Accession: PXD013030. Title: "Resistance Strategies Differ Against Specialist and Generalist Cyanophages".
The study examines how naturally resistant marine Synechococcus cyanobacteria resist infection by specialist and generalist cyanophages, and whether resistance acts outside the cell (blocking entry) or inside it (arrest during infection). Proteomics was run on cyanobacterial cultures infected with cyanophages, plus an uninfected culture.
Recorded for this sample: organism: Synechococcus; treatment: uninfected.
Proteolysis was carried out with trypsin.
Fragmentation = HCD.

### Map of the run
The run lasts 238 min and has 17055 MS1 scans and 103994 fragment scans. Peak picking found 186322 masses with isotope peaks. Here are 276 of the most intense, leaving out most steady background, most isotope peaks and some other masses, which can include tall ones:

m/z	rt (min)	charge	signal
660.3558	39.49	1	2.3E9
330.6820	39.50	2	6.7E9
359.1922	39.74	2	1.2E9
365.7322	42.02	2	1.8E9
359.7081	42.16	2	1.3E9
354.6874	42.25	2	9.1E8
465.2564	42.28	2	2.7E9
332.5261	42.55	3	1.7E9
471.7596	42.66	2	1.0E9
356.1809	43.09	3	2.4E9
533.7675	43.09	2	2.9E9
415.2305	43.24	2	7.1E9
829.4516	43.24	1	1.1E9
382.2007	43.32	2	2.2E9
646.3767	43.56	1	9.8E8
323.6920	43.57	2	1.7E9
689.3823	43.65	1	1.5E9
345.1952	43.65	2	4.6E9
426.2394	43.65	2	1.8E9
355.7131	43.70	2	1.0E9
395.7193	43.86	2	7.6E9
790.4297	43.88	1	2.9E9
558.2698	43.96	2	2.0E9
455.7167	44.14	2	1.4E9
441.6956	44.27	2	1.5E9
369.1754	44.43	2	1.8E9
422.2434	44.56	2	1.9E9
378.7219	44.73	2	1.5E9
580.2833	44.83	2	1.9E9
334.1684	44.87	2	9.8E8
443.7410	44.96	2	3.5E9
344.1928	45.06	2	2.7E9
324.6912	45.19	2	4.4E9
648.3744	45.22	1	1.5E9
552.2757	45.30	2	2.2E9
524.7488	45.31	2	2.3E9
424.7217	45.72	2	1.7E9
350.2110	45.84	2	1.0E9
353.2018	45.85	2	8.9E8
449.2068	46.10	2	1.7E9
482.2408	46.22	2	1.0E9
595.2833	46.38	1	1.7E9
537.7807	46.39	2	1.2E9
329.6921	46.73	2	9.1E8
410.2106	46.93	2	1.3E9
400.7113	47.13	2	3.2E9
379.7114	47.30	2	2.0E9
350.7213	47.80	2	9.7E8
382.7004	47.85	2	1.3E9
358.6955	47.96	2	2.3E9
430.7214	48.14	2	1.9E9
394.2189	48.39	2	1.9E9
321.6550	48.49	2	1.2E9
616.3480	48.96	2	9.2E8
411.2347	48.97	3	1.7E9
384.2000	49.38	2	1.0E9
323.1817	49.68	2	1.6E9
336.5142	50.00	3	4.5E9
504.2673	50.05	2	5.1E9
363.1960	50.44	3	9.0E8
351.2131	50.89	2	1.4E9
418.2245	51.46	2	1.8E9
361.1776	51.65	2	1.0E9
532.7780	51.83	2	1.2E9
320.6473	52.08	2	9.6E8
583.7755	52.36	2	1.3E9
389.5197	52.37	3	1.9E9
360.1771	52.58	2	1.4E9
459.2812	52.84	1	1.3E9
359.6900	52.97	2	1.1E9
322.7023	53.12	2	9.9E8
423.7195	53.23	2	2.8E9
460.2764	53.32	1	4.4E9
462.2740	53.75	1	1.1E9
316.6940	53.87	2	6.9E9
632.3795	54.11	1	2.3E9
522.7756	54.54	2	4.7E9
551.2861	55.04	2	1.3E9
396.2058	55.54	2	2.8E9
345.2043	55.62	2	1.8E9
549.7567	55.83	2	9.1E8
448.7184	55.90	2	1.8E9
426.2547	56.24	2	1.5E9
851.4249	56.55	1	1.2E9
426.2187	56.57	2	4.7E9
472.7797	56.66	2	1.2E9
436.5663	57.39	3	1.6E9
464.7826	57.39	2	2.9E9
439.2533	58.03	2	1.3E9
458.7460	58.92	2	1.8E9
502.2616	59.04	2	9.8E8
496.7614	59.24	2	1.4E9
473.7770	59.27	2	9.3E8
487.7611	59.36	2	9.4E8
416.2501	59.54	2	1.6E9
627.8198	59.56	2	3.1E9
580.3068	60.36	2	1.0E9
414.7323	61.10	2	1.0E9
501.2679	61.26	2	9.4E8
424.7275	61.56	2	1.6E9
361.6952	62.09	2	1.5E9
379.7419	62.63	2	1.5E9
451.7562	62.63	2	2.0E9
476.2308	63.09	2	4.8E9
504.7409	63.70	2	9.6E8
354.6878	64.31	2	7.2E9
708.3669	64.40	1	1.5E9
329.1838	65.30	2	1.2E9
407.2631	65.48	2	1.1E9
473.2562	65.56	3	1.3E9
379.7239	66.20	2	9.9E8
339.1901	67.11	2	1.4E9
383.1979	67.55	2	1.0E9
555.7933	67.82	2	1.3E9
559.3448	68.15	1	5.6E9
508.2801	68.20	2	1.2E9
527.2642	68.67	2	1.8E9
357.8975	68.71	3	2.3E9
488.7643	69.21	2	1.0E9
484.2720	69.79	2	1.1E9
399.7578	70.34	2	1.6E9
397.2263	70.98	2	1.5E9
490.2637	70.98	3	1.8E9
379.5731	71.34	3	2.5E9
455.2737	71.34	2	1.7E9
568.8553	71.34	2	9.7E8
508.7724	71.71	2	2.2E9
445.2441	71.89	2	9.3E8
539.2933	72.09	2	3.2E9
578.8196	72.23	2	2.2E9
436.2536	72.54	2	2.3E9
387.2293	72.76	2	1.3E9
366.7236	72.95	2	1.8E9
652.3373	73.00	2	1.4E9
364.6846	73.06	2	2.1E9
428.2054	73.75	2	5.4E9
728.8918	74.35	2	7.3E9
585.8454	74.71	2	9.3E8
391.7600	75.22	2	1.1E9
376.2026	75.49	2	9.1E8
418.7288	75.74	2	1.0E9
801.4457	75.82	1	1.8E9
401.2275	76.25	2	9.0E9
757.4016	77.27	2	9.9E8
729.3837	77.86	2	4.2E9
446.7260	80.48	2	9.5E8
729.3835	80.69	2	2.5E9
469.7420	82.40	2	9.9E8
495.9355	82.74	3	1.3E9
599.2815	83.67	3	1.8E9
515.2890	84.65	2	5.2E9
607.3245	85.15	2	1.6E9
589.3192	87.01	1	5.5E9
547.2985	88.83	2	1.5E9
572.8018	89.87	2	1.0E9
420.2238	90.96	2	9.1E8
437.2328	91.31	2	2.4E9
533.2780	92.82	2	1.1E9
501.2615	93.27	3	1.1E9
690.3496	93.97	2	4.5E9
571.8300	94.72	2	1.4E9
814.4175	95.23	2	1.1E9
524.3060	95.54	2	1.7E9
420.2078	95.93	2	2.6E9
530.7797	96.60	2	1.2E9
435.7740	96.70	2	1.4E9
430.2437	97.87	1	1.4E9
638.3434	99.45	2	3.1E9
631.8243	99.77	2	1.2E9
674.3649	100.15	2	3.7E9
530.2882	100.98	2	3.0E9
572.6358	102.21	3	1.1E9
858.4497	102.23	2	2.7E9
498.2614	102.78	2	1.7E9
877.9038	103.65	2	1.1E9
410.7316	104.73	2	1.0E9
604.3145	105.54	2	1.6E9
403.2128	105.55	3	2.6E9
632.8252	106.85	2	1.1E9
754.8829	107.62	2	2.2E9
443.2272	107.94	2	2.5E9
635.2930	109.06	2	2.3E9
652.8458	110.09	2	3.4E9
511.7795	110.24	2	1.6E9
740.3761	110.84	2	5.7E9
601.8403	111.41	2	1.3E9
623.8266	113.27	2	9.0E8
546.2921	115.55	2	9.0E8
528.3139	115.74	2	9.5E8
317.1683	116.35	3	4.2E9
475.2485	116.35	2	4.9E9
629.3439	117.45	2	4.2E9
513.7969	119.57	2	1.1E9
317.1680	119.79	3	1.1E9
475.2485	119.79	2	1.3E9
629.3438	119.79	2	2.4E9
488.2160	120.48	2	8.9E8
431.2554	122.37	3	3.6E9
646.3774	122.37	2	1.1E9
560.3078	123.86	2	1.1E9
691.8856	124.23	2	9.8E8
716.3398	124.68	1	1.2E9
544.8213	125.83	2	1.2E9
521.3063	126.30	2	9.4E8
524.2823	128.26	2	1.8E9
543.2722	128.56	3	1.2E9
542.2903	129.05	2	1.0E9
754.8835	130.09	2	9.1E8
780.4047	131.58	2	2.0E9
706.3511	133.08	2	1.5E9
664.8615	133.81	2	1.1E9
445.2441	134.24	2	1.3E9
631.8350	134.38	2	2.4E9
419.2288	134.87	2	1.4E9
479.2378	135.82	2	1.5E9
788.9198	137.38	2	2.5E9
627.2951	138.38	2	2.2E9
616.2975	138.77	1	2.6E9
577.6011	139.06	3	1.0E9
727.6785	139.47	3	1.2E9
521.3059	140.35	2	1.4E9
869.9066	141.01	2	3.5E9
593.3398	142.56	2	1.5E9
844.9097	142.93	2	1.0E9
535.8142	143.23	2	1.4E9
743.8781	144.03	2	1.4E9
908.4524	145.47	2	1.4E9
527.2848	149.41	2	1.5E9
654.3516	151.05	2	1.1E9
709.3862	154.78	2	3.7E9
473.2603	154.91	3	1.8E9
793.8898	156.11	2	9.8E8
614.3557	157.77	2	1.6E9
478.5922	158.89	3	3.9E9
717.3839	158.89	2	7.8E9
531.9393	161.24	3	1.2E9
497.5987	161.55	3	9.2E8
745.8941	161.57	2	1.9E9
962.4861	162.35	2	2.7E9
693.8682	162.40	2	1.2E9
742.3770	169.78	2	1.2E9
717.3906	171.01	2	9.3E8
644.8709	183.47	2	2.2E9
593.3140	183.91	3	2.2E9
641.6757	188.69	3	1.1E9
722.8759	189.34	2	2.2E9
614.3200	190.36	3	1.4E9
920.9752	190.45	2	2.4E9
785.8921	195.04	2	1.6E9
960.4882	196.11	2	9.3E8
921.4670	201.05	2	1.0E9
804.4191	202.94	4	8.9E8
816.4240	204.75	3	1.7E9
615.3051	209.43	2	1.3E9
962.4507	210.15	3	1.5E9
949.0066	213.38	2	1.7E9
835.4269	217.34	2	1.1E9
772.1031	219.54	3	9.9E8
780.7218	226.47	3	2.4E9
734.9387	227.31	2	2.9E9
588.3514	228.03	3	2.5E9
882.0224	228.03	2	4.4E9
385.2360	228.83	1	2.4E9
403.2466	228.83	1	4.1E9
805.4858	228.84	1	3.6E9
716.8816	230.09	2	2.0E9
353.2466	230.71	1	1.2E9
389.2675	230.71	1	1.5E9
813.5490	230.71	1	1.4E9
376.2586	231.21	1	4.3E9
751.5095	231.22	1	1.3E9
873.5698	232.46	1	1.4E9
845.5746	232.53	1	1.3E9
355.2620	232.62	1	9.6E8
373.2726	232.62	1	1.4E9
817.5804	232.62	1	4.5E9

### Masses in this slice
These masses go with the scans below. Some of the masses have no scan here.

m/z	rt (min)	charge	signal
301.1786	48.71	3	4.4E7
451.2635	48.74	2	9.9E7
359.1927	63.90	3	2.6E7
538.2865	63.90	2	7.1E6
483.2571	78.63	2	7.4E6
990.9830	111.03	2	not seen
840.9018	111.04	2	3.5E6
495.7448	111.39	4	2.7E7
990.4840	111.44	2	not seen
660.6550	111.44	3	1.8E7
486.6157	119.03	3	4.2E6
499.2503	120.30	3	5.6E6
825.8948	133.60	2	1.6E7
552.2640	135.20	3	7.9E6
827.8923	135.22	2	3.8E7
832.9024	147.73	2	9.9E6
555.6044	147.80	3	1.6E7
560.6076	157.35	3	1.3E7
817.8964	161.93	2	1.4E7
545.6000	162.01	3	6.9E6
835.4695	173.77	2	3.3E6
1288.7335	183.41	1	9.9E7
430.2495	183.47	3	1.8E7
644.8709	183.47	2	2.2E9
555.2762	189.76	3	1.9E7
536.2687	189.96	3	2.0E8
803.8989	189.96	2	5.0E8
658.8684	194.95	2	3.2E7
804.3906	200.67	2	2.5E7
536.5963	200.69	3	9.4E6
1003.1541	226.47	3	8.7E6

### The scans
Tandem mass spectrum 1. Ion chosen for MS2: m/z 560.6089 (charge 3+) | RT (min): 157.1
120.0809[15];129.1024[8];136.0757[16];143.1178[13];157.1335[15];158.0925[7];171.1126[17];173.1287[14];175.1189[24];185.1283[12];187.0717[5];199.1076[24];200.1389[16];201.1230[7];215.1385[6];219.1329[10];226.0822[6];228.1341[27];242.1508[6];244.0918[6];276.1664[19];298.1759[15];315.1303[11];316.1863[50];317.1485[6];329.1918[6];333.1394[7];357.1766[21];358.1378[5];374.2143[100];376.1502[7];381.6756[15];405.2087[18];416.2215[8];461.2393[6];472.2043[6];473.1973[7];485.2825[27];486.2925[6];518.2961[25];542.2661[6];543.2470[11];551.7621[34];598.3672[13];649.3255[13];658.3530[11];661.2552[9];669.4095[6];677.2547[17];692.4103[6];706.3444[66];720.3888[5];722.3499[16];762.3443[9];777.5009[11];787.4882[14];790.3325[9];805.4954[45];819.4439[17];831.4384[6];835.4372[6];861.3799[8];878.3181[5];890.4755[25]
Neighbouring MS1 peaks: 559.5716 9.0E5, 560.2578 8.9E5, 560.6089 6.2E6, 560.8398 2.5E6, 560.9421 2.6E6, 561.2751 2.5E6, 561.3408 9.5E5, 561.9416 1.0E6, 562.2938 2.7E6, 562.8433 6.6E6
Assignments:
158.0925,y1-NH3
175.1189,y1
226.0822,b2-NH3
242.1508,int GIA
276.1664,y2
405.2087,y3
473.1973,b4
518.2961,y4
649.3255,y5
677.2547,b6
706.3444,y6
762.3443,a7
790.3325,b7
819.4439,y7
861.3799,b8
890.4755,y8
Peptide: (+57.02)-ANETM(+15.99)GIALGMIETR
Match confidence: fair, 65%

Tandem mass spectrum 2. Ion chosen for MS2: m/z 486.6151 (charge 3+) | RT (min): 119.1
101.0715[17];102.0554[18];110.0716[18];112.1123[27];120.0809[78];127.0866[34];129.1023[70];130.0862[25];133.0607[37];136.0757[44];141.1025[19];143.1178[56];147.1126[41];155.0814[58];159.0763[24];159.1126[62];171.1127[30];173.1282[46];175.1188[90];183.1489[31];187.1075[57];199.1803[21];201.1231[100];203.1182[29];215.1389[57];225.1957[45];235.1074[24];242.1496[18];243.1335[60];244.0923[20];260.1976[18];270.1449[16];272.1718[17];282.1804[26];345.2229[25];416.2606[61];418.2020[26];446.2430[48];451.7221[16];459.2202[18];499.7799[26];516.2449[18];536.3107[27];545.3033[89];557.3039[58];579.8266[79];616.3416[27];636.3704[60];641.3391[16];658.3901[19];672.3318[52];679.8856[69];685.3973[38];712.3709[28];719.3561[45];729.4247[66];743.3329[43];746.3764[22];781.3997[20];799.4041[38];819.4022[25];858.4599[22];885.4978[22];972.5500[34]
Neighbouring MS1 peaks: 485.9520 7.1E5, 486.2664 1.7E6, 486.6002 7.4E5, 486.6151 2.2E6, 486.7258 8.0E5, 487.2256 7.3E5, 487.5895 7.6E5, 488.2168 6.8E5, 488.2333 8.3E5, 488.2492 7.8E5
Assignments:
159.1126,a2
175.1188,y1
187.1075,b2
282.1804,b3-H2O
536.3107,y10²⁺
557.3039,y5
579.8266,y11²⁺
636.3704,y12²⁺
679.8856,y13²⁺
685.3973,y6
972.5500,y9
Peptide: VSLSVSTVKPLGDR
Match confidence: firm, 99%

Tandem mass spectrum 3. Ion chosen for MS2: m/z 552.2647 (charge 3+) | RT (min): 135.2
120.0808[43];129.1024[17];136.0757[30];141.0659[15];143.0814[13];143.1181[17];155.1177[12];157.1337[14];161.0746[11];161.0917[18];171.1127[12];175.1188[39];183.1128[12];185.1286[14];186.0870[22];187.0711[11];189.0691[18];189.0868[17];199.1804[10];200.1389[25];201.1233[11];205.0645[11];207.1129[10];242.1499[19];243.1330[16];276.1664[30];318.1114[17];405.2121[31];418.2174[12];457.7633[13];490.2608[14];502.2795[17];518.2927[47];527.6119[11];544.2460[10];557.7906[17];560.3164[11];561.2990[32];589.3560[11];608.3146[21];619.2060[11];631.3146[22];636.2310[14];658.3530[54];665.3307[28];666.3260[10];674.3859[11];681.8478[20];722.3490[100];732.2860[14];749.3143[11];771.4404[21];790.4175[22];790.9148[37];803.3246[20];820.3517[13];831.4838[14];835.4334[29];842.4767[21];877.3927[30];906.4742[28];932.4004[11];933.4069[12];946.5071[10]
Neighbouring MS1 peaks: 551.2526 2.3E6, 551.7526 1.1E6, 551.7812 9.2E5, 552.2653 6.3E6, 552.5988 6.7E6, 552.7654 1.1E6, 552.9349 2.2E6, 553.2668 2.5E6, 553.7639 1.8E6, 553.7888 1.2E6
Assignments:
175.1188,y1
186.0870,b2
242.1499,int GIA
276.1664,y2
405.2121,y3
418.2174,y7²⁺
518.2927,y4
619.2060,b6-NH3
636.2310,b6
658.3530,y6-CH4SO
665.3307,y5
722.3490,y6
732.2860,b7-NH3
749.3143,b7
771.4404,y7-CH4SO
803.3246,b8-NH3
820.3517,b8
835.4334,y7
842.4767,y8-CH4SO
906.4742,y8
Peptide: ANETM(+31.99)GIALGM(+15.99)IETR
Match confidence: good, 85%

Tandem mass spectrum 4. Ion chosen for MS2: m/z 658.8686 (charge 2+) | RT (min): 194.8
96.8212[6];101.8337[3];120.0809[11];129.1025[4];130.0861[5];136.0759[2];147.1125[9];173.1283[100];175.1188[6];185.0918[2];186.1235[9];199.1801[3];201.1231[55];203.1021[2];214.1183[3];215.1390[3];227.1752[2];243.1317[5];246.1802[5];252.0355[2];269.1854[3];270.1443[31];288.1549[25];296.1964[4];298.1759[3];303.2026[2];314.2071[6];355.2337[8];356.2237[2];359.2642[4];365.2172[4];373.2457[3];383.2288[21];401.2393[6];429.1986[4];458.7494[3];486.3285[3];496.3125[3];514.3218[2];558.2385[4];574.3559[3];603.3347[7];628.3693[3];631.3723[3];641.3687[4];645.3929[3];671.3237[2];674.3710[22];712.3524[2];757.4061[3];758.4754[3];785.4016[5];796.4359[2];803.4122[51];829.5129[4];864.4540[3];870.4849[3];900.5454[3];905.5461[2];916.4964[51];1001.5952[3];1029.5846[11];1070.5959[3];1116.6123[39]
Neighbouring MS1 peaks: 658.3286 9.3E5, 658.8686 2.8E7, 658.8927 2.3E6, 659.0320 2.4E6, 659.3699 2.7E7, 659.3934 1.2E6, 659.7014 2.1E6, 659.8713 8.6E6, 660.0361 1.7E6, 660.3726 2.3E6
Assignments:
129.1025,y1-H2O
130.0861,y1-NH3
147.1125,y1
173.1283,a2
199.1801,int LL-CO
201.1231,b2
215.1390,int LE-CO
227.1752,int LL
243.1317,int LE
246.1802,y2
270.1443,b3-H2O
288.1549,b3
296.1964,int LSL-H2O
314.2071,int LSL
359.2642,y3
373.2457,a4
383.2288,b4-H2O
401.2393,b4
429.1986,int LEAS(+27.99)
458.7494,y8²⁺
486.3285,a5
496.3125,b5-H2O
514.3218,b5
603.3347,y5
674.3710,y6
785.4016,y7-H2O
803.4122,y7
916.4964,y8
1029.5846,y9
1116.6123,y10
Peptide: SLSLLEAS(+27.99)ELVK
Match confidence: good, 90%

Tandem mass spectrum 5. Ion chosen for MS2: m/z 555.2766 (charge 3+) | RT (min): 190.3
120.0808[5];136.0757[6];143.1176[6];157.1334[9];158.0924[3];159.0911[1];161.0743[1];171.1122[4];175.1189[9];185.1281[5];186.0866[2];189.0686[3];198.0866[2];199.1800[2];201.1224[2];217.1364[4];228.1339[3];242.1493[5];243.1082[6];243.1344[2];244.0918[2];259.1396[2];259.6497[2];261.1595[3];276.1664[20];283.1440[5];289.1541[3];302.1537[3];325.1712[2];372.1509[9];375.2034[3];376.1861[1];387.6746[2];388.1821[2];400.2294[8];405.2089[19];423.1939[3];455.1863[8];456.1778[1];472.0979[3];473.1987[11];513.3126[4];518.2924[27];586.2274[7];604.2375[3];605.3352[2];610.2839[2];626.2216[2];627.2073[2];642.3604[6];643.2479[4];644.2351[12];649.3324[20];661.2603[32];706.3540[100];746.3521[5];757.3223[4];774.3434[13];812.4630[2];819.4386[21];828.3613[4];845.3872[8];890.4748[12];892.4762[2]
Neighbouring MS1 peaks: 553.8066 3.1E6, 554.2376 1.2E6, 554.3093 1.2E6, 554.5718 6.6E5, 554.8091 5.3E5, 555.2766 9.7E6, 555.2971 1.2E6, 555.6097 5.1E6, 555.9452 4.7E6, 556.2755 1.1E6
Against scan 3, this peptide measures about 9.04 Da heavier. The peaks in common include scan 3's y1, y2, y3 and y4.
Assignments:
143.1176,int GI-CO
157.1334,int IA-CO
158.0924,y1-NH3
161.0743,int MG-CO
171.1122,int GI
175.1189,y1
185.1281,int IA
189.0686,int MG
242.1493,int GIA
243.1082,b2
243.1344,int IE
244.0918,int NE
259.1396,y2-NH3
259.6497,y4²⁺
276.1664,y2
302.1537,int MGI
325.1712,y5²⁺
372.1509,b3
388.1821,y3-NH3
405.2089,y3
455.1863,b4-H2O
473.1987,b4
518.2924,y4
586.2274,b5-H2O
604.2375,b5
643.2479,b6-H2O
644.2351,b6-NH3
649.3324,y5
661.2603,b6
706.3540,y6
746.3521,a7
757.3223,b7-NH3
774.3434,b7
819.4386,y7
828.3613,b8-NH3
845.3872,b8
890.4748,y8
Peptide: (+57.02)-ANETMGIALGMIETR
Match confidence: fair, 65%

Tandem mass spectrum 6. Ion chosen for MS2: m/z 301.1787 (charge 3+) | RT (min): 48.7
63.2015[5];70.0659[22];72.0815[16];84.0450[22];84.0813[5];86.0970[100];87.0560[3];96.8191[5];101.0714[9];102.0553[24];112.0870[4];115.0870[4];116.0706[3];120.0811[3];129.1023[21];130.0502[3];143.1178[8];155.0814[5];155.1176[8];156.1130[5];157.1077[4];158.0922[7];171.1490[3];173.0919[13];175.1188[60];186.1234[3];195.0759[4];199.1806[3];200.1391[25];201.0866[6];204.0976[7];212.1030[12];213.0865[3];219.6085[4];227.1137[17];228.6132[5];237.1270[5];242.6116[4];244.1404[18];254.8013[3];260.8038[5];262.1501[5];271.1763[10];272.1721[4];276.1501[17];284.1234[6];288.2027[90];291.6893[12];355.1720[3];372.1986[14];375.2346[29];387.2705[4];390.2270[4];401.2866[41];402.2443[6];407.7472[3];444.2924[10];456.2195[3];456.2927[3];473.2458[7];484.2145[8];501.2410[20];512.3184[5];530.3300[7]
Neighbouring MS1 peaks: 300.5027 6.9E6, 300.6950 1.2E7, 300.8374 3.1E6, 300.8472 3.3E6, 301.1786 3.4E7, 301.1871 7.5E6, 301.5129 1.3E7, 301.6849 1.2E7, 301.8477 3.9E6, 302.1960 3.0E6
Assignments:
84.0450,immonium E-H2O
86.0970,immonium L/I
101.0714,immonium Q
102.0553,immonium E
112.0870,immonium R-NH3
157.1077,y1-H2O
158.0922,y1-NH3
175.1188,y1
227.1137,b2-NH3
242.6116,b4-NH3²⁺
244.1404,b2
271.1763,y2-NH3
288.2027,y2
355.1720,b3-NH3
372.1986,b3
401.2866,y3
407.7472,y6²⁺
473.2458,a4
484.2145,b4-NH3
501.2410,b4
512.3184,y4-H2O
530.3300,y4
Peptide: SRQELLR
Match confidence: firm, 99%

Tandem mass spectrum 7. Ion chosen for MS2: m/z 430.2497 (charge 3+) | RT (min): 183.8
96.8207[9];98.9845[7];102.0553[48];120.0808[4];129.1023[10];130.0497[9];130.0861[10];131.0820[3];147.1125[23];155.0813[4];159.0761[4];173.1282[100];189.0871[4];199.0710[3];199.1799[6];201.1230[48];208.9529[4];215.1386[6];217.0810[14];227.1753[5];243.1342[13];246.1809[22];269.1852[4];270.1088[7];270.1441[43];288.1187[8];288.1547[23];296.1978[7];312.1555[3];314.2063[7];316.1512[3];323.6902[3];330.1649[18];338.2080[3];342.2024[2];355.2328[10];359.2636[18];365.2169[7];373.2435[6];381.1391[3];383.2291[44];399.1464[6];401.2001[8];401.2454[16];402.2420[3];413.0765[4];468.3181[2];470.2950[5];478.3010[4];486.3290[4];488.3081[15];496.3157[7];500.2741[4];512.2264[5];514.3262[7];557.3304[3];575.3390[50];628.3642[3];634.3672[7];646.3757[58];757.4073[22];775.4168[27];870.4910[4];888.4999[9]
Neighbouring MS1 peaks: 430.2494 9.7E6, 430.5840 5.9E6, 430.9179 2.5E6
Against scan 4, this peptide measures about 28.00 Da lighter. Recurring here: that scan's b2, b3, b5, y1, y2 and y3. Shifted by that mass: that scan's y5 to 575.3390, y6 to 646.3757, y7 to 775.4168, y8 to 888.4999.
Assignments:
102.0553,immonium E
129.1023,y1-H2O
130.0861,y1-NH3
131.0820,int AS-CO
147.1125,y1
159.0761,int AS
173.1282,a2
189.0871,int SE-CO
199.0710,int SE-H2O
199.1799,int LL-CO
201.1230,b2
215.1386,int LE-CO
217.0810,int SE
227.1753,int LL
243.1342,int LE
246.1809,y2
270.1088,int EAS-H2O
270.1441,b3-H2O
288.1187,int EAS
288.1547,b3
296.1978,int LSL-H2O
312.1555,int SEL-H2O
314.2063,int LSL
323.6902,y6²⁺
330.1649,int SEL
342.2024,int ELV
359.2636,y3
383.2291,b4-H2O
401.2001,int LEAS
470.2950,y4-H2O
486.3290,a5
488.3081,y4
496.3157,b5-H2O
514.3262,b5
557.3304,y5-H2O
575.3390,y5
628.3642,y6-H2O
646.3757,y6
757.4073,y7-H2O
775.4168,y7
870.4910,y8-H2O
888.4999,y8
Peptide: SLSLLEASELVK
Match confidence: firm, 99%

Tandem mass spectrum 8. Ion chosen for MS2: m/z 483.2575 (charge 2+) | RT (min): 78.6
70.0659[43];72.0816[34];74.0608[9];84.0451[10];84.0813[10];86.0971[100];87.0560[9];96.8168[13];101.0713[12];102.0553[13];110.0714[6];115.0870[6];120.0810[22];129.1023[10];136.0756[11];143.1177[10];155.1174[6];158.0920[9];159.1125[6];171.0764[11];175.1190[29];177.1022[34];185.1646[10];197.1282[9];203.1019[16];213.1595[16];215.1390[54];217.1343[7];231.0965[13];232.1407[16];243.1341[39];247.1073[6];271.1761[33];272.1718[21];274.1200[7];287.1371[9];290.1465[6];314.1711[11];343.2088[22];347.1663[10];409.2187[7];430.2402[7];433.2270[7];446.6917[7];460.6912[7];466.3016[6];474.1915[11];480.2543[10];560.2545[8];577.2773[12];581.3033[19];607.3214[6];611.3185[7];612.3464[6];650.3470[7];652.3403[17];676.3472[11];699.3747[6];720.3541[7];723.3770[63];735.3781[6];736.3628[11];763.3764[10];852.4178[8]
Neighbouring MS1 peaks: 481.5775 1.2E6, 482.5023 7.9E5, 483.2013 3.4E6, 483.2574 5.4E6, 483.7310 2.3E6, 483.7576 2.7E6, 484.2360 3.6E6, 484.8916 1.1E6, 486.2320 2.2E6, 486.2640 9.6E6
Assignments:
74.0608,immonium T
84.0451,immonium E-H2O
86.0971,immonium L/I
102.0553,immonium E
120.0810,immonium F
158.0920,y1-NH3
175.1190,y1
215.1390,a2
243.1341,b2
314.1711,b3
409.2187,y3
480.2543,y4
581.3033,y5
652.3403,y6
723.3770,y7
852.4178,y8
Peptide: LEAATASFR
Match confidence: firm, 99%

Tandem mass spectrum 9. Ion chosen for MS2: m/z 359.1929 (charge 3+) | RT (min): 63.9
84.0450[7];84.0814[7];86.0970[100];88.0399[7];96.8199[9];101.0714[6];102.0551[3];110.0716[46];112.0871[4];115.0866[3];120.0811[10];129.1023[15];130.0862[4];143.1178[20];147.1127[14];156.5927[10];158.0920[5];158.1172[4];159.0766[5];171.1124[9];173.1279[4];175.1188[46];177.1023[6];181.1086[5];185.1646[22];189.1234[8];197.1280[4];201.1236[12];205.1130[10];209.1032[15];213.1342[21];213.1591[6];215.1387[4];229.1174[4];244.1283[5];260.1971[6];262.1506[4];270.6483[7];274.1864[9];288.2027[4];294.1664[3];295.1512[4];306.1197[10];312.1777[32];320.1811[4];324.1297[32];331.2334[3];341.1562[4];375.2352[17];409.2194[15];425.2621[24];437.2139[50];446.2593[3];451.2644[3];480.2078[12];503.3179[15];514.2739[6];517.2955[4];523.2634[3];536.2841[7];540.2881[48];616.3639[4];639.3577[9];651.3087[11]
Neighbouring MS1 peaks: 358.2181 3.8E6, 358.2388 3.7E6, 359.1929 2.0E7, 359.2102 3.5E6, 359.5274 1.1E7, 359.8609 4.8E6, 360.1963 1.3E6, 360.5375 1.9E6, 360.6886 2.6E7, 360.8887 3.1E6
Assignments:
86.0970,immonium L/I
88.0399,immonium D
110.0716,immonium H
112.0871,immonium R-NH3
156.5927,y2²⁺
158.0920,y1-NH3
175.1188,y1
181.1086,a2
185.1646,int IV-CO
201.1236,int DI-CO
209.1032,b2
213.1342,y3²⁺
213.1591,int IV
229.1174,int DI
270.6483,y4²⁺
294.1664,y2-H2O
295.1512,y2-NH3
306.1197,b3-H2O
312.1777,y2
320.1811,y5²⁺
324.1297,b3
409.2194,a4
425.2621,y3
437.2139,b4
523.2634,y4-NH3
536.2841,b5
540.2881,y4
639.3577,y5
651.3087,b6
Peptide: HADIVDLHR
Match confidence: firm, 99%

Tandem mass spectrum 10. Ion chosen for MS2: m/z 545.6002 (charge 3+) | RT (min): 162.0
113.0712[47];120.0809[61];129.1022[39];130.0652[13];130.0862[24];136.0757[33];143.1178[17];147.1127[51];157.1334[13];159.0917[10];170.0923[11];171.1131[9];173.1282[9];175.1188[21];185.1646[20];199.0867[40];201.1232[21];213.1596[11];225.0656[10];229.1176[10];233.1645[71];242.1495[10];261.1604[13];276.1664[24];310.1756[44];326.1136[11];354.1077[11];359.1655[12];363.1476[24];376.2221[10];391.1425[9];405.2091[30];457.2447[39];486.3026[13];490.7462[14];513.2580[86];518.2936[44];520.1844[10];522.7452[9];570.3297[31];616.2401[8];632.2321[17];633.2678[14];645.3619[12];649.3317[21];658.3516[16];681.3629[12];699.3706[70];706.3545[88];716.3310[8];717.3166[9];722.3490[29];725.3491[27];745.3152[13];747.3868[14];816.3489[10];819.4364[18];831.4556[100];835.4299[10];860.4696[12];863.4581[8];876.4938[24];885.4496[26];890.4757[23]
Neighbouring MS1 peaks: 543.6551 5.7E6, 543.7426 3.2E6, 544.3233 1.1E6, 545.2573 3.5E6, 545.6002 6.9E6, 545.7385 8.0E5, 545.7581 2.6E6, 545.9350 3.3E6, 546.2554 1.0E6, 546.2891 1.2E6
Against scan 3, this peptide measures about 19.99 Da lighter. Shared peaks include that scan's y1, y2, y3 and y4.
Assignments:
175.1188,y1
242.1495,int GIA
276.1664,y2
405.2091,y3
518.2936,y4
632.2321,b6
649.3317,y5
706.3545,y6
725.3491,y13²⁺
745.3152,b7
816.3489,b8
819.4364,y7
890.4757,y8
Peptide: ANET(+27.99)MGIALGMIETR
Match confidence: fair, 65%
Also possible: (+27.99)-ANETMGIALGMIETR (speculative, 20%)
These differ only in where the modification sits.

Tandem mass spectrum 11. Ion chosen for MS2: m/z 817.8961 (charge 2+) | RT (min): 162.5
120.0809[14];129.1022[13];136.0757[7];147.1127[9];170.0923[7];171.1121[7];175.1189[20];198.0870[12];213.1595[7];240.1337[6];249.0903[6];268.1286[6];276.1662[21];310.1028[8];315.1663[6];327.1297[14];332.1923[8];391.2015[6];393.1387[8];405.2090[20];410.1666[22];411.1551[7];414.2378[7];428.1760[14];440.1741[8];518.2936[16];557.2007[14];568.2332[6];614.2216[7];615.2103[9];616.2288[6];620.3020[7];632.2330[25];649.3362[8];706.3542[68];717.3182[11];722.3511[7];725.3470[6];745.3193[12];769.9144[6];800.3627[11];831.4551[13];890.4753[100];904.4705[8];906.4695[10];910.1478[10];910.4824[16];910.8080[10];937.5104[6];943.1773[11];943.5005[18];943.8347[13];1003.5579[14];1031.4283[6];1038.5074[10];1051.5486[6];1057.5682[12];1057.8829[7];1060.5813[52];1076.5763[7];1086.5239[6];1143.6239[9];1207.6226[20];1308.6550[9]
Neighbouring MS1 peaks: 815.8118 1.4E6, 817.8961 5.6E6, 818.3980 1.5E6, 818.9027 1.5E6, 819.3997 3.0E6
Assignments:
171.1121,int GI
175.1189,y1
276.1662,y2
405.2090,y3
518.2936,y4
557.2007,b5-H2O
614.2216,b6-H2O
615.2103,b6-NH3
632.2330,b6
649.3362,y5
706.3542,y6
717.3182,a7
745.3193,b7
890.4753,y8
1003.5579,y9
1060.5813,y10
Peptide: ANET(+27.99)MGIALGMIETR
Match confidence: tentative, 40%
Also possible: (+27.99)-ANETMGIALGMIETR (speculative, 35%)
These differ only in where the modification sits.

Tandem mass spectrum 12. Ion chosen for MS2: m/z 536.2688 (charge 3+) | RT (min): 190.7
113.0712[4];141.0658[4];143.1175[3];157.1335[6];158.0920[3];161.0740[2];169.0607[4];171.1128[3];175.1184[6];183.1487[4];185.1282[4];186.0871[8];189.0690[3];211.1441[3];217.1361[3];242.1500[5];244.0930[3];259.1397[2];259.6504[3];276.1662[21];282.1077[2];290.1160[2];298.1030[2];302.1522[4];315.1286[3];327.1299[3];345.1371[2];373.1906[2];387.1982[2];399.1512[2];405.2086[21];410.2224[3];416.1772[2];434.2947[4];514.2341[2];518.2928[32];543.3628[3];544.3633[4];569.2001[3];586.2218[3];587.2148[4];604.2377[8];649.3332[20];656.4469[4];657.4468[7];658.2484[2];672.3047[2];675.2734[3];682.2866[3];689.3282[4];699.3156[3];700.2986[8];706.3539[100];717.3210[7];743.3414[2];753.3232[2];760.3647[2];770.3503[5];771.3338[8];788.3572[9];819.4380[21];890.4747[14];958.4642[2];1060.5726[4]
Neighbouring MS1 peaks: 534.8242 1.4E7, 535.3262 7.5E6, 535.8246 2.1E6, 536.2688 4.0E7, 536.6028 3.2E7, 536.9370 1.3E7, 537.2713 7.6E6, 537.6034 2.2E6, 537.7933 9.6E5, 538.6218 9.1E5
Relative to scan 3, this peptide measures about 47.99 Da lighter. Recurring here: that scan's b2, y1, y2, y3 and y4.
Assignments:
143.1175,int GI-CO
157.1335,int IA-CO
158.0920,a2
161.0740,int MG-CO
169.0607,b2-NH3
171.1128,int GI
175.1184,y1
185.1282,int IA
186.0871,b2
189.0690,int MG
242.1500,int GIA
244.0930,int NE
259.1397,y2-NH3
259.6504,y4²⁺
276.1662,y2
290.1160,int TMG
298.1030,b3-NH3
302.1522,int MGI
315.1286,b3
327.1299,int NET-H2O
345.1371,int NET
373.1906,int MGIA
387.1982,y3-H2O
399.1512,b4-NH3
405.2086,y3
410.2224,y7²⁺
416.1772,b4
518.2928,y4
586.2218,b6-H2O
587.2148,b6-NH3
604.2377,b6
649.3332,y5
689.3282,y6-NH3
699.3156,b7-H2O
700.2986,b7-NH3
706.3539,y6
717.3210,b7
760.3647,a8
770.3503,b8-H2O
771.3338,b8-NH3
788.3572,b8
819.4380,y7
890.4747,y8
958.4642,b10
1060.5726,y10
Peptide: ANETMGIALGMIETR
Match confidence: firm, 99%

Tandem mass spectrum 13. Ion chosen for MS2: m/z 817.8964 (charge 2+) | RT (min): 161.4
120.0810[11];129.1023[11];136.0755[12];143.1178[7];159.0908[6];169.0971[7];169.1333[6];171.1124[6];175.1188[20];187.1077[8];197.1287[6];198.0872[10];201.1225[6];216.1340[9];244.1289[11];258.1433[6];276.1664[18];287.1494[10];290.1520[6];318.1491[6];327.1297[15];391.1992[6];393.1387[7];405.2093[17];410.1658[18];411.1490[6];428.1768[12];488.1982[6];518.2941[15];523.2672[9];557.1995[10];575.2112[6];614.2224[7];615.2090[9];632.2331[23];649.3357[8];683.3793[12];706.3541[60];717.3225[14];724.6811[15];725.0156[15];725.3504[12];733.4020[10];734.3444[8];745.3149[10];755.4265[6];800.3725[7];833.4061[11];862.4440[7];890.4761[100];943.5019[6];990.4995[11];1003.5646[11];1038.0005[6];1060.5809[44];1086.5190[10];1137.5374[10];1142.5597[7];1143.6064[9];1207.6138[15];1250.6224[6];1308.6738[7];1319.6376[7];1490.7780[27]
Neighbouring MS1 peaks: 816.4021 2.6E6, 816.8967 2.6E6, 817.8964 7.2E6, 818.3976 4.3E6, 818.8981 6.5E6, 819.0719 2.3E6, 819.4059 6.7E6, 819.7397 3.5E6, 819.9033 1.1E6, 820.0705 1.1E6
Against scan 12, this peptide measures about 27.99 Da heavier. Recurring here: that scan's y1, y2, y3, y4, y5, y6, y8 and y10. Moved by the same mass: that scan's b6 to 632.2331, b7 to 745.3149.
Assignments:
143.1178,int GI-CO
171.1124,int GI
175.1188,y1
276.1664,y2
405.2093,y3
518.2941,y4
557.1995,b5-H2O
575.2112,b5
614.2224,b6-H2O
615.2090,b6-NH3
632.2331,b6
649.3357,y5
706.3541,y6
717.3225,a7
725.3504,y13²⁺
745.3149,b7
890.4761,y8
1003.5646,y9
1060.5809,y10
Peptide: ANET(+27.99)MGIALGMIETR
Match confidence: tentative, 50%
Also possible: (+27.99)-ANETMGIALGMIETR (speculative, 30%)
These differ only in where the modification sits.

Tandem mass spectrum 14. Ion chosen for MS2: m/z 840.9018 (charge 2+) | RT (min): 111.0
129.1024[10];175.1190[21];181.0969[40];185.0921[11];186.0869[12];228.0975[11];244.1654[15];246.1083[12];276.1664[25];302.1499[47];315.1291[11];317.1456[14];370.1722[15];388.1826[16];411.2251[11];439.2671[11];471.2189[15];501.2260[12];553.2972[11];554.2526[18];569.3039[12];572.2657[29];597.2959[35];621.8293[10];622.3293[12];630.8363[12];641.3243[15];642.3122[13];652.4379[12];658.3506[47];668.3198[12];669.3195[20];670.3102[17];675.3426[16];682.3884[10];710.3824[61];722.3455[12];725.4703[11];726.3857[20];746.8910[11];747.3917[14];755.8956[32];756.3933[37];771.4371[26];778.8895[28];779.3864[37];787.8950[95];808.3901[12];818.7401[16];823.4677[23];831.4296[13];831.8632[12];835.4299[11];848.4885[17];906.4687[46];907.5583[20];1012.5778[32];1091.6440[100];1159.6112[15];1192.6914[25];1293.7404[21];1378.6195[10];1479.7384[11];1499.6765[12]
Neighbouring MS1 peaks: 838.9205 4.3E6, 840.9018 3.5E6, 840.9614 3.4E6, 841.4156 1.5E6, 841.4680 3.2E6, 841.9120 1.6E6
Relative to scan 3, this peptide measures about 26.02 Da heavier. Recurring here: that scan's y1, y2, y6, y7 and y8.
Assignments:
175.1190,y1
228.0975,b2
276.1664,y2
388.1826,y3-NH3
658.3506,y6-CH4SO
722.3455,y6
771.4371,y7-CH4SO
835.4299,y7
906.4687,y8
1012.5778,y10-CH4SO
1159.6112,y11-CH4SO
Peptide: (+42.01)-ANETM(+15.99)GIALGM(+15.99)IETR
Match confidence: good, 90%

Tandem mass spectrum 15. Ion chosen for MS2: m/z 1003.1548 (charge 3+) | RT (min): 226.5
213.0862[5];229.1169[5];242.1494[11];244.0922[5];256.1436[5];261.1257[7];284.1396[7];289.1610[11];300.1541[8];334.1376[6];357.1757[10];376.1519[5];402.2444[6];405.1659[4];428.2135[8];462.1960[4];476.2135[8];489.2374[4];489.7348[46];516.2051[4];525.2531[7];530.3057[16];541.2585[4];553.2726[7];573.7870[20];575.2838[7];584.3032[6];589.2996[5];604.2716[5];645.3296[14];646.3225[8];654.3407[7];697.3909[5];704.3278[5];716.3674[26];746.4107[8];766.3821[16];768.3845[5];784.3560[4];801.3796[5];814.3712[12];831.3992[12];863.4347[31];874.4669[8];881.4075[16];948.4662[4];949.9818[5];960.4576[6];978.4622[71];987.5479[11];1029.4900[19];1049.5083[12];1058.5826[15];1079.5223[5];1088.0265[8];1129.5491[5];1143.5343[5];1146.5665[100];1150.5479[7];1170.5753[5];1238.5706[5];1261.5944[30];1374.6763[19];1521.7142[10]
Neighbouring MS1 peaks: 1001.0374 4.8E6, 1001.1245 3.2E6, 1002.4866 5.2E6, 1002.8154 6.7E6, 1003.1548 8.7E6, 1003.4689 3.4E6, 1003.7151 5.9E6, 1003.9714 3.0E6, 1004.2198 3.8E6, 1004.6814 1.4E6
Assignments:
213.0862,int PD
229.1169,int DL
242.1494,b2
244.0922,int QD
256.1436,int PW-CO
261.1257,int LM(+15.99)
284.1396,int PW
289.1610,y2
334.1376,int DAF
357.1757,b3
376.1519,int M(+15.99)LD
402.2444,y3
428.2135,b4
462.1960,int QDAF
476.2135,int TNLM(+15.99)
489.2374,int LM(+15.99)LD
530.3057,y4
541.2585,int PDLTN
573.7870,y9²⁺
575.2838,b5
645.3296,y5
646.3225,b6
654.3407,int PDLTNL
716.3674,y6
814.3712,b8-NH3
831.3992,b8
863.4347,y7
1049.5083,y8
1079.5223,y18-NH3²⁺
1088.0265,y18²⁺
1129.5491,y9-NH3
1146.5665,y9
1261.5944,y10
1374.6763,y11
1521.7142,y12
Peptide: IQDAFAANPDLTNLM(+15.99)LDPWFADQINR via the M+2 peak
Match confidence: firm, 98%

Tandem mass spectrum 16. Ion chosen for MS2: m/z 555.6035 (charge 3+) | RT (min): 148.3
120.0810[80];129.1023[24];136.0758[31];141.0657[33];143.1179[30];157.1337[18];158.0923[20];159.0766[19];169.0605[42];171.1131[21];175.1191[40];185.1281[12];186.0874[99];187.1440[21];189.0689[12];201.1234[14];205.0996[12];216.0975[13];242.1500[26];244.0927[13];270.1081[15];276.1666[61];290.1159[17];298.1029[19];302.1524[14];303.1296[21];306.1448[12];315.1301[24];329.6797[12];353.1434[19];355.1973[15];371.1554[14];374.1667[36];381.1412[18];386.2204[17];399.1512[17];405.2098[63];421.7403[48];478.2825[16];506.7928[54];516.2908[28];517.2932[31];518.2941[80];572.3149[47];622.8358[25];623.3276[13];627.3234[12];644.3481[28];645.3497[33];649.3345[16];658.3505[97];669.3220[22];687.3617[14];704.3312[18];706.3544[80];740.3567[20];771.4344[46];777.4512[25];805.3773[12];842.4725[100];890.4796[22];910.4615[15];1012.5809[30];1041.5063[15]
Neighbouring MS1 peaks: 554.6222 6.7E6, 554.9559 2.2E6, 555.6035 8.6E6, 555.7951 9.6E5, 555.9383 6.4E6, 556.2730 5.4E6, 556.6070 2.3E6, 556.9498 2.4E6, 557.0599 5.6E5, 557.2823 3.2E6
Against scan 14, the neutral mass is about 16.00 Da lighter. Recurring here: scan 14's y1 and y2. Shifted by that mass: that scan's y6 to 706.3544, y8 to 890.4796.
Assignments:
158.0923,y1-NH3
175.1191,y1
276.1666,y2
405.2098,y3
518.2941,y4
649.3345,y5
706.3544,y6
890.4796,y8
Peptide: (+42.01)-ANETM(+15.99)GIALGMIETR
Match confidence: firm, 99%

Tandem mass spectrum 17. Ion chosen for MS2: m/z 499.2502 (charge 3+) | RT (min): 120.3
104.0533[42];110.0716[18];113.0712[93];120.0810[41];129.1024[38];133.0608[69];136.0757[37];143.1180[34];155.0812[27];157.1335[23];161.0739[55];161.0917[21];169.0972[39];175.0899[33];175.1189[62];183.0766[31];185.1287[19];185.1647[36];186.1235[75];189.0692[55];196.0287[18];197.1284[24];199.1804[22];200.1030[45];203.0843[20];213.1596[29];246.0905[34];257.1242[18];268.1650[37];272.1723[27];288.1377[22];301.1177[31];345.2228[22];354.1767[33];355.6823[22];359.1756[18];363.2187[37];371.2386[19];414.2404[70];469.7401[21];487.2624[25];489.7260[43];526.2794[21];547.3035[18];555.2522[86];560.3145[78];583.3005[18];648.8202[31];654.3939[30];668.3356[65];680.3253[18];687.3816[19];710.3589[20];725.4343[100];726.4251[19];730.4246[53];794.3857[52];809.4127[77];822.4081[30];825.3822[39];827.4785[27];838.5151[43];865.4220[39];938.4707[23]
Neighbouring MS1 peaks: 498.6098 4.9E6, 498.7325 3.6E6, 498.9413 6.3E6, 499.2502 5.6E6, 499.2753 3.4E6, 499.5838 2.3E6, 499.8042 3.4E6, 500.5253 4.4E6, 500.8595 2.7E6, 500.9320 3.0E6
Assignments:
104.0533,immonium M
110.0716,immonium H
175.1189,y1
183.0766,b2-NH3
186.1235,y3²⁺
200.1030,b2
272.1723,y2
355.6823,y6²⁺
359.1756,int MNL
371.2386,y3
469.7401,y8²⁺
526.2794,y9²⁺
583.3005,y10²⁺
648.8202,y11²⁺
710.3589,y6
825.3822,y7
938.4707,y8
Peptide: AQMNLLDSHDVPR
Match confidence: firm, 99%

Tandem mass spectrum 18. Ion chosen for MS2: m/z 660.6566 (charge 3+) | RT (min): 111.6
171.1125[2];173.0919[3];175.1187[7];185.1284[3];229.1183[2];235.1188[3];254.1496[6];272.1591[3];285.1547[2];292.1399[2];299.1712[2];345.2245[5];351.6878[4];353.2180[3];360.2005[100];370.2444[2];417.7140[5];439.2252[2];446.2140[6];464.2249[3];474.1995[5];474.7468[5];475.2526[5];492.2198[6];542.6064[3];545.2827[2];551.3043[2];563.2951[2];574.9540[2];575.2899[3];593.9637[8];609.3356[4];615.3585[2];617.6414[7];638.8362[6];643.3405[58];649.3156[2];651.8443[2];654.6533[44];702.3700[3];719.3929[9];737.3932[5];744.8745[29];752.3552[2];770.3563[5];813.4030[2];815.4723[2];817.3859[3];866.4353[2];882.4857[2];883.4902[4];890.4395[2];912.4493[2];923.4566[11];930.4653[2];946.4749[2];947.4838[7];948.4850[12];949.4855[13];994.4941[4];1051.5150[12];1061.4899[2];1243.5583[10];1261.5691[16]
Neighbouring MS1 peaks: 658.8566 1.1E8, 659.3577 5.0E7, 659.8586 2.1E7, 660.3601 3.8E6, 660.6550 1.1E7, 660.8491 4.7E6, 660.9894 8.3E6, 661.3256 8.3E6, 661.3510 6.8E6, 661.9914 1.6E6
Assignments:
173.0919,a2
175.1187,y1
229.1183,int DI
235.1188,int PH
292.1399,int GPH
351.6878,y6-NH3²⁺
360.2005,y6²⁺
417.7140,y7²⁺
464.2249,a5
492.2198,b5
545.2827,int PAGYR
551.3043,y4
574.9540,y15³⁺
575.2899,y15³⁺ isotope
593.9637,y16³⁺
617.6414,y17³⁺
638.8362,y11²⁺
654.6533,p-H2O³⁺
702.3700,y6-NH3
719.3929,y6
744.8745,y13²⁺
813.4030,y14²⁺
817.3859,b8
890.4395,y16²⁺
912.4493,b9-H2O
930.4653,b9
1243.5583,b12-H2O
1261.5691,b12
Peptide: EAGPHPDILSEDPAGYRR
Match confidence: firm, 99%
Probably mixed in: LGVGAGEQGLTYR (2+), giving b2 171.1125, y5 609.3356, y6 737.3932, y7 866.4353, y8 923.4566, y9 994.4941, y10 1051.5150

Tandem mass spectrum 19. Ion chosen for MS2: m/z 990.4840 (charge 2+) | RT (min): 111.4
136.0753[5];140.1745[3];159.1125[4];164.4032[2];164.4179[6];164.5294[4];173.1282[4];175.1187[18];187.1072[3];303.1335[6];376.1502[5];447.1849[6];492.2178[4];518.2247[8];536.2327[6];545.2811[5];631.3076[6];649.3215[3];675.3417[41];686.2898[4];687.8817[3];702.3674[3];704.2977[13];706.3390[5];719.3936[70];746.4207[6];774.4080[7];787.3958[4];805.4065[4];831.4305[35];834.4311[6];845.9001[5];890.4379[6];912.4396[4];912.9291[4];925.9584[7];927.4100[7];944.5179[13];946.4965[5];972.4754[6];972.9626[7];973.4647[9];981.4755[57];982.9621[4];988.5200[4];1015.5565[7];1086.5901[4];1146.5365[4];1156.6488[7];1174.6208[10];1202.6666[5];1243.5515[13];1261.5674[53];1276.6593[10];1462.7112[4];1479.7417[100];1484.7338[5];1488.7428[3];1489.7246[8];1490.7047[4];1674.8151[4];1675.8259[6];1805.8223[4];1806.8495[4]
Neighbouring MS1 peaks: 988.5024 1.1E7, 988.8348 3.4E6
Same neutral mass as scan 18, in a different charge state and at about the same time. Shared peaks include that scan's b5, b12, y1, y6 and y16²⁺.
Assignments:
136.0753,immonium Y
175.1187,y1
492.2178,b5
545.2811,int PAGYR
686.2898,b7-H2O
702.3674,y6-NH3
704.2977,b7
719.3936,y6
890.4379,y16²⁺
925.9584,y17²⁺
981.4755,p-H2O²⁺
1146.5365,b11
1243.5515,b12-H2O
1261.5674,b12
1276.6593,y11
1488.7428,y13
1805.8223,b17
Peptide: EAGPHPDILSEDPAGYRR
Match confidence: good, 90%

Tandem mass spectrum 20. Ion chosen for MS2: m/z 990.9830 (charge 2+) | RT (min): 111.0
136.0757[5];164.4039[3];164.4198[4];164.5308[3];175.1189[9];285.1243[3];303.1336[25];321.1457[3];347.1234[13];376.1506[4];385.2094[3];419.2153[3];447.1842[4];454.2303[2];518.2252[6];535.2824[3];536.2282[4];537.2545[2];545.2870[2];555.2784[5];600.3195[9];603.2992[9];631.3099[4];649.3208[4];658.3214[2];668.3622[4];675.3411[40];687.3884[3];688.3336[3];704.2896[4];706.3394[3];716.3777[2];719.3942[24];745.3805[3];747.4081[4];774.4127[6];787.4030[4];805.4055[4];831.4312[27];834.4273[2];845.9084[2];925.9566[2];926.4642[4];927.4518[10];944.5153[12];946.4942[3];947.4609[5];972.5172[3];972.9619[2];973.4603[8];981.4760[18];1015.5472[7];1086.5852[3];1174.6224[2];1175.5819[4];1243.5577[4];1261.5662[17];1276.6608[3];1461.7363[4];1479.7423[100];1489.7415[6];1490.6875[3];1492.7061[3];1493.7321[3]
Assignments:
136.0757,immonium Y
175.1189,y1
704.2896,b7
719.3942,y6
834.4273,y7
925.9566,y17²⁺
926.4642,y17²⁺ isotope
981.4760,p-H2O²⁺
1243.5577,b12-H2O
1261.5662,b12
1276.6608,y11
Peptide: EAGPHPDILSEDPAGYRR via the M+1 peak
Match confidence: fair, 70%

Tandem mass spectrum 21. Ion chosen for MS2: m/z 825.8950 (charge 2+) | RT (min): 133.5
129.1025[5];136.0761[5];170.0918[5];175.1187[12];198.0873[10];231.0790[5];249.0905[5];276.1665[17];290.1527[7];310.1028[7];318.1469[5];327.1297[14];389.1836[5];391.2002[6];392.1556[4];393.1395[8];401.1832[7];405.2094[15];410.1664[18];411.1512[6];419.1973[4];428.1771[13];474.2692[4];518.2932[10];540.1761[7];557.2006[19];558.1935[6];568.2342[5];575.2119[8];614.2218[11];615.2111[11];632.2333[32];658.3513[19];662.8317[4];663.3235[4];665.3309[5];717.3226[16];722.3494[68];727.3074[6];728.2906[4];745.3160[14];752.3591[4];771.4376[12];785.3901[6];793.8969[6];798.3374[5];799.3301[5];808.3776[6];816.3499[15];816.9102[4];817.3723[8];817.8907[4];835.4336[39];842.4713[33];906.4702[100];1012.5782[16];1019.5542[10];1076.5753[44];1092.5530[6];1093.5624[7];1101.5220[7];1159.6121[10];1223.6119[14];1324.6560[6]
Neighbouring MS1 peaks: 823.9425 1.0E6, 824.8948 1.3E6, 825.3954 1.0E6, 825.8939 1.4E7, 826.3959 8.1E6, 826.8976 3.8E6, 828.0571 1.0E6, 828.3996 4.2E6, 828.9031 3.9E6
Relative to scan 3, this peptide measures about 4.00 Da lighter. Shared peaks include that scan's y1, y2, y3, y4, y5, y6, y7 and y8. Moved by the same mass: that scan's b6 to 632.2333, b7 to 745.3160, b8 to 816.3499.
Assignments:
175.1187,y1
276.1665,y2
318.1469,int LGM(+15.99)
389.1836,int ALGM(+15.99)
405.2094,y3
518.2932,y4
557.2006,b5-H2O
575.2119,b5
614.2218,b6-H2O
615.2111,b6-NH3
632.2333,b6
658.3513,y6-CH4SO
665.3309,y5
717.3226,a7
722.3494,y6
727.3074,b7-H2O
728.2906,b7-NH3
745.3160,b7
771.4376,y7-CH4SO
793.8969,p-CH4SO²⁺
798.3374,b8-H2O
799.3301,b8-NH3
816.3499,b8
835.4336,y7
842.4713,y8-CH4SO
906.4702,y8
1012.5782,y10-CH4SO
1019.5542,y9
1076.5753,y10
Peptide: ANET(+27.99)MGIALGM(+15.99)IETR
Match confidence: tentative, 60%
Also possible: (+27.99)-ANETMGIALGM(+15.99)IETR (speculative, 5%)
These differ only in where the modification sits.

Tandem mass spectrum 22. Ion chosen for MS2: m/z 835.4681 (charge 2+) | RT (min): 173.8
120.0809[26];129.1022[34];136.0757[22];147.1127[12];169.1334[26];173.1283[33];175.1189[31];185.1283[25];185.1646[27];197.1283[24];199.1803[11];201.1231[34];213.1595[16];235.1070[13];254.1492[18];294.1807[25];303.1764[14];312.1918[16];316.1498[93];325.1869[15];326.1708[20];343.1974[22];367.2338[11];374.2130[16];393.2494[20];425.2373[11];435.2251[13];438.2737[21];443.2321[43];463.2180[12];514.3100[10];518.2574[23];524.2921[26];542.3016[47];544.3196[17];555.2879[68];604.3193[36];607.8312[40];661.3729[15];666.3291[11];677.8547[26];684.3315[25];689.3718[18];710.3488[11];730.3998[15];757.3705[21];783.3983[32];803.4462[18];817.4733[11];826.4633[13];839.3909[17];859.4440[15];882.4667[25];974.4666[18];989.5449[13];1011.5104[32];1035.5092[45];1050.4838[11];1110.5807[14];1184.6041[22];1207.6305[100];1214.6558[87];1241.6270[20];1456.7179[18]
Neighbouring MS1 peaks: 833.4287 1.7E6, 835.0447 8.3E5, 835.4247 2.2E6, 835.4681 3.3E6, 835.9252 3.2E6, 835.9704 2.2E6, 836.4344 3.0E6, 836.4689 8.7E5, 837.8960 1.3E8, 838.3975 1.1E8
Assignments: no assignments
Peptide: unidentified
Seems to contain ions of: SLDFPVEVVEPGPER (2+), giving y1 175.1189, b2 201.1231, b3 316.1498, b4 463.2180, y5 555.2879, y6 684.3315, y7 783.3983, y8 882.4667, y9 1011.5104, y10 1110.5807, y11 1207.6305

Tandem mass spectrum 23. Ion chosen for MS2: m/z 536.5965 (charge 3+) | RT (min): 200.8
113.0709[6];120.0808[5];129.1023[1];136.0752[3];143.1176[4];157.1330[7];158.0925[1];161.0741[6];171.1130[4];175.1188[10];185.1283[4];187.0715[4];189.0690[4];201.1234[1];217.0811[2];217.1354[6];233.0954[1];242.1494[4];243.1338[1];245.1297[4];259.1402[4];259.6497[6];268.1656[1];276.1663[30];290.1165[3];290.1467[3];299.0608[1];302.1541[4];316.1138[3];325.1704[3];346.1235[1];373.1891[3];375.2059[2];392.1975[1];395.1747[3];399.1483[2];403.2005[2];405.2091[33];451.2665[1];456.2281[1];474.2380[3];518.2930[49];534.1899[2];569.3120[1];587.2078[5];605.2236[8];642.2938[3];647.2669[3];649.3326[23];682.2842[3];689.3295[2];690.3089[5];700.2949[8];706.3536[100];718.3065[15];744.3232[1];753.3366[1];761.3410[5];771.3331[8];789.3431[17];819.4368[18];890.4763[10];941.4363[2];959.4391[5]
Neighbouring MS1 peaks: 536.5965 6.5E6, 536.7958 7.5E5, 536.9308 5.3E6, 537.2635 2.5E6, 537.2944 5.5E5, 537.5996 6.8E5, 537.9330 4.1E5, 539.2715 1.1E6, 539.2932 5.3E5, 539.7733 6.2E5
Relative to scan 12, this peptide measures about 0.98 Da heavier. The peaks in common include scan 12's y2, y3, y4, y4²⁺, y5, y6, y7 and y8. Shifted by that mass: that scan's b2 to 187.0715, b3 to 316.1138, b6 to 605.2236, b7 to 718.3065, b8 to 789.3431.
Assignments:
143.1176,int GI-CO
157.1330,int IA-CO
158.0925,y1-NH3
161.0741,int MG-CO
171.1130,int GI
175.1188,y1
185.1283,int IA
187.0715,b2
189.0690,int MG
217.1354,int MI-CO
233.0954,int TM
242.1494,int GIA
243.1338,int IE
245.1297,int MI
259.1402,y2-NH3
259.6497,y4²⁺
276.1663,y2
290.1165,int TMG
302.1541,int MGI
316.1138,b3
325.1704,y5²⁺
346.1235,int N(+0.98)ET
373.1891,int MGIA
399.1483,b4-H2O
403.2005,int TMGI
405.2091,y3
518.2930,y4
587.2078,b6-H2O
605.2236,b6
649.3326,y5
689.3295,y6-NH3
690.3089,a7
700.2949,b7-H2O
706.3536,y6
718.3065,b7
771.3331,b8-H2O
789.3431,b8
819.4368,y7
890.4763,y8
941.4363,b10-H2O
Peptide: AN(+0.98)ETMGIALGMIETR
Match confidence: firm, 98%

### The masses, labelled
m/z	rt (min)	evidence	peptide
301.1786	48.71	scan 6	SRQELLR
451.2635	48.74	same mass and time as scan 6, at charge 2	SRQELLR
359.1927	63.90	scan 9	HADIVDLHR
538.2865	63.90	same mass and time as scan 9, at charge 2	HADIVDLHR
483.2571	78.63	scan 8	LEAATASFR
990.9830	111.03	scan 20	EAGPHPDILSEDPAGYRR via the M+1 peak (uncertain)
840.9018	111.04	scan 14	(+42.01)-ANETM(+15.99)GIALGM(+15.99)IETR
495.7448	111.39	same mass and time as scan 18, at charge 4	EAGPHPDILSEDPAGYRR
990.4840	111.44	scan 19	EAGPHPDILSEDPAGYRR
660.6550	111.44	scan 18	EAGPHPDILSEDPAGYRR
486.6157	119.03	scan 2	VSLSVSTVKPLGDR
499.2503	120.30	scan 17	AQMNLLDSHDVPR
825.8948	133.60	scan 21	ANET(+27.99)MGIALGM(+15.99)IETR (uncertain)
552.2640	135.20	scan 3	ANETM(+31.99)GIALGM(+15.99)IETR
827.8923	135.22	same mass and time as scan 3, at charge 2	ANETM(+31.99)GIALGM(+15.99)IETR
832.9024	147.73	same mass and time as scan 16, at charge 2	(+42.01)-ANETM(+15.99)GIALGMIETR
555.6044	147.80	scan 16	(+42.01)-ANETM(+15.99)GIALGMIETR
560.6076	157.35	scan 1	(+57.02)-ANETM(+15.99)GIALGMIETR (uncertain)
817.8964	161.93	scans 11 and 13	ANET(+27.99)MGIALGMIETR (uncertain)
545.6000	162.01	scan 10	ANET(+27.99)MGIALGMIETR (uncertain)
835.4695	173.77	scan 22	not assigned
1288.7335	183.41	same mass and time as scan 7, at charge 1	SLSLLEASELVK
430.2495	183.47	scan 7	SLSLLEASELVK
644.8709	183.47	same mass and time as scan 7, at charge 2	SLSLLEASELVK
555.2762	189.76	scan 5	(+57.02)-ANETMGIALGMIETR (uncertain)
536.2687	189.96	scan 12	ANETMGIALGMIETR
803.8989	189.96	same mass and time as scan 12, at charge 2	ANETMGIALGMIETR
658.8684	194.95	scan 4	SLSLLEAS(+27.99)ELVK
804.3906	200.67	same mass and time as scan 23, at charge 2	AN(+0.98)ETMGIALGMIETR
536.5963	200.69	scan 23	AN(+0.98)ETMGIALGMIETR
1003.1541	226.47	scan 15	IQDAFAANPDLTNLM(+15.99)LDPWFADQINR via the M+2 peak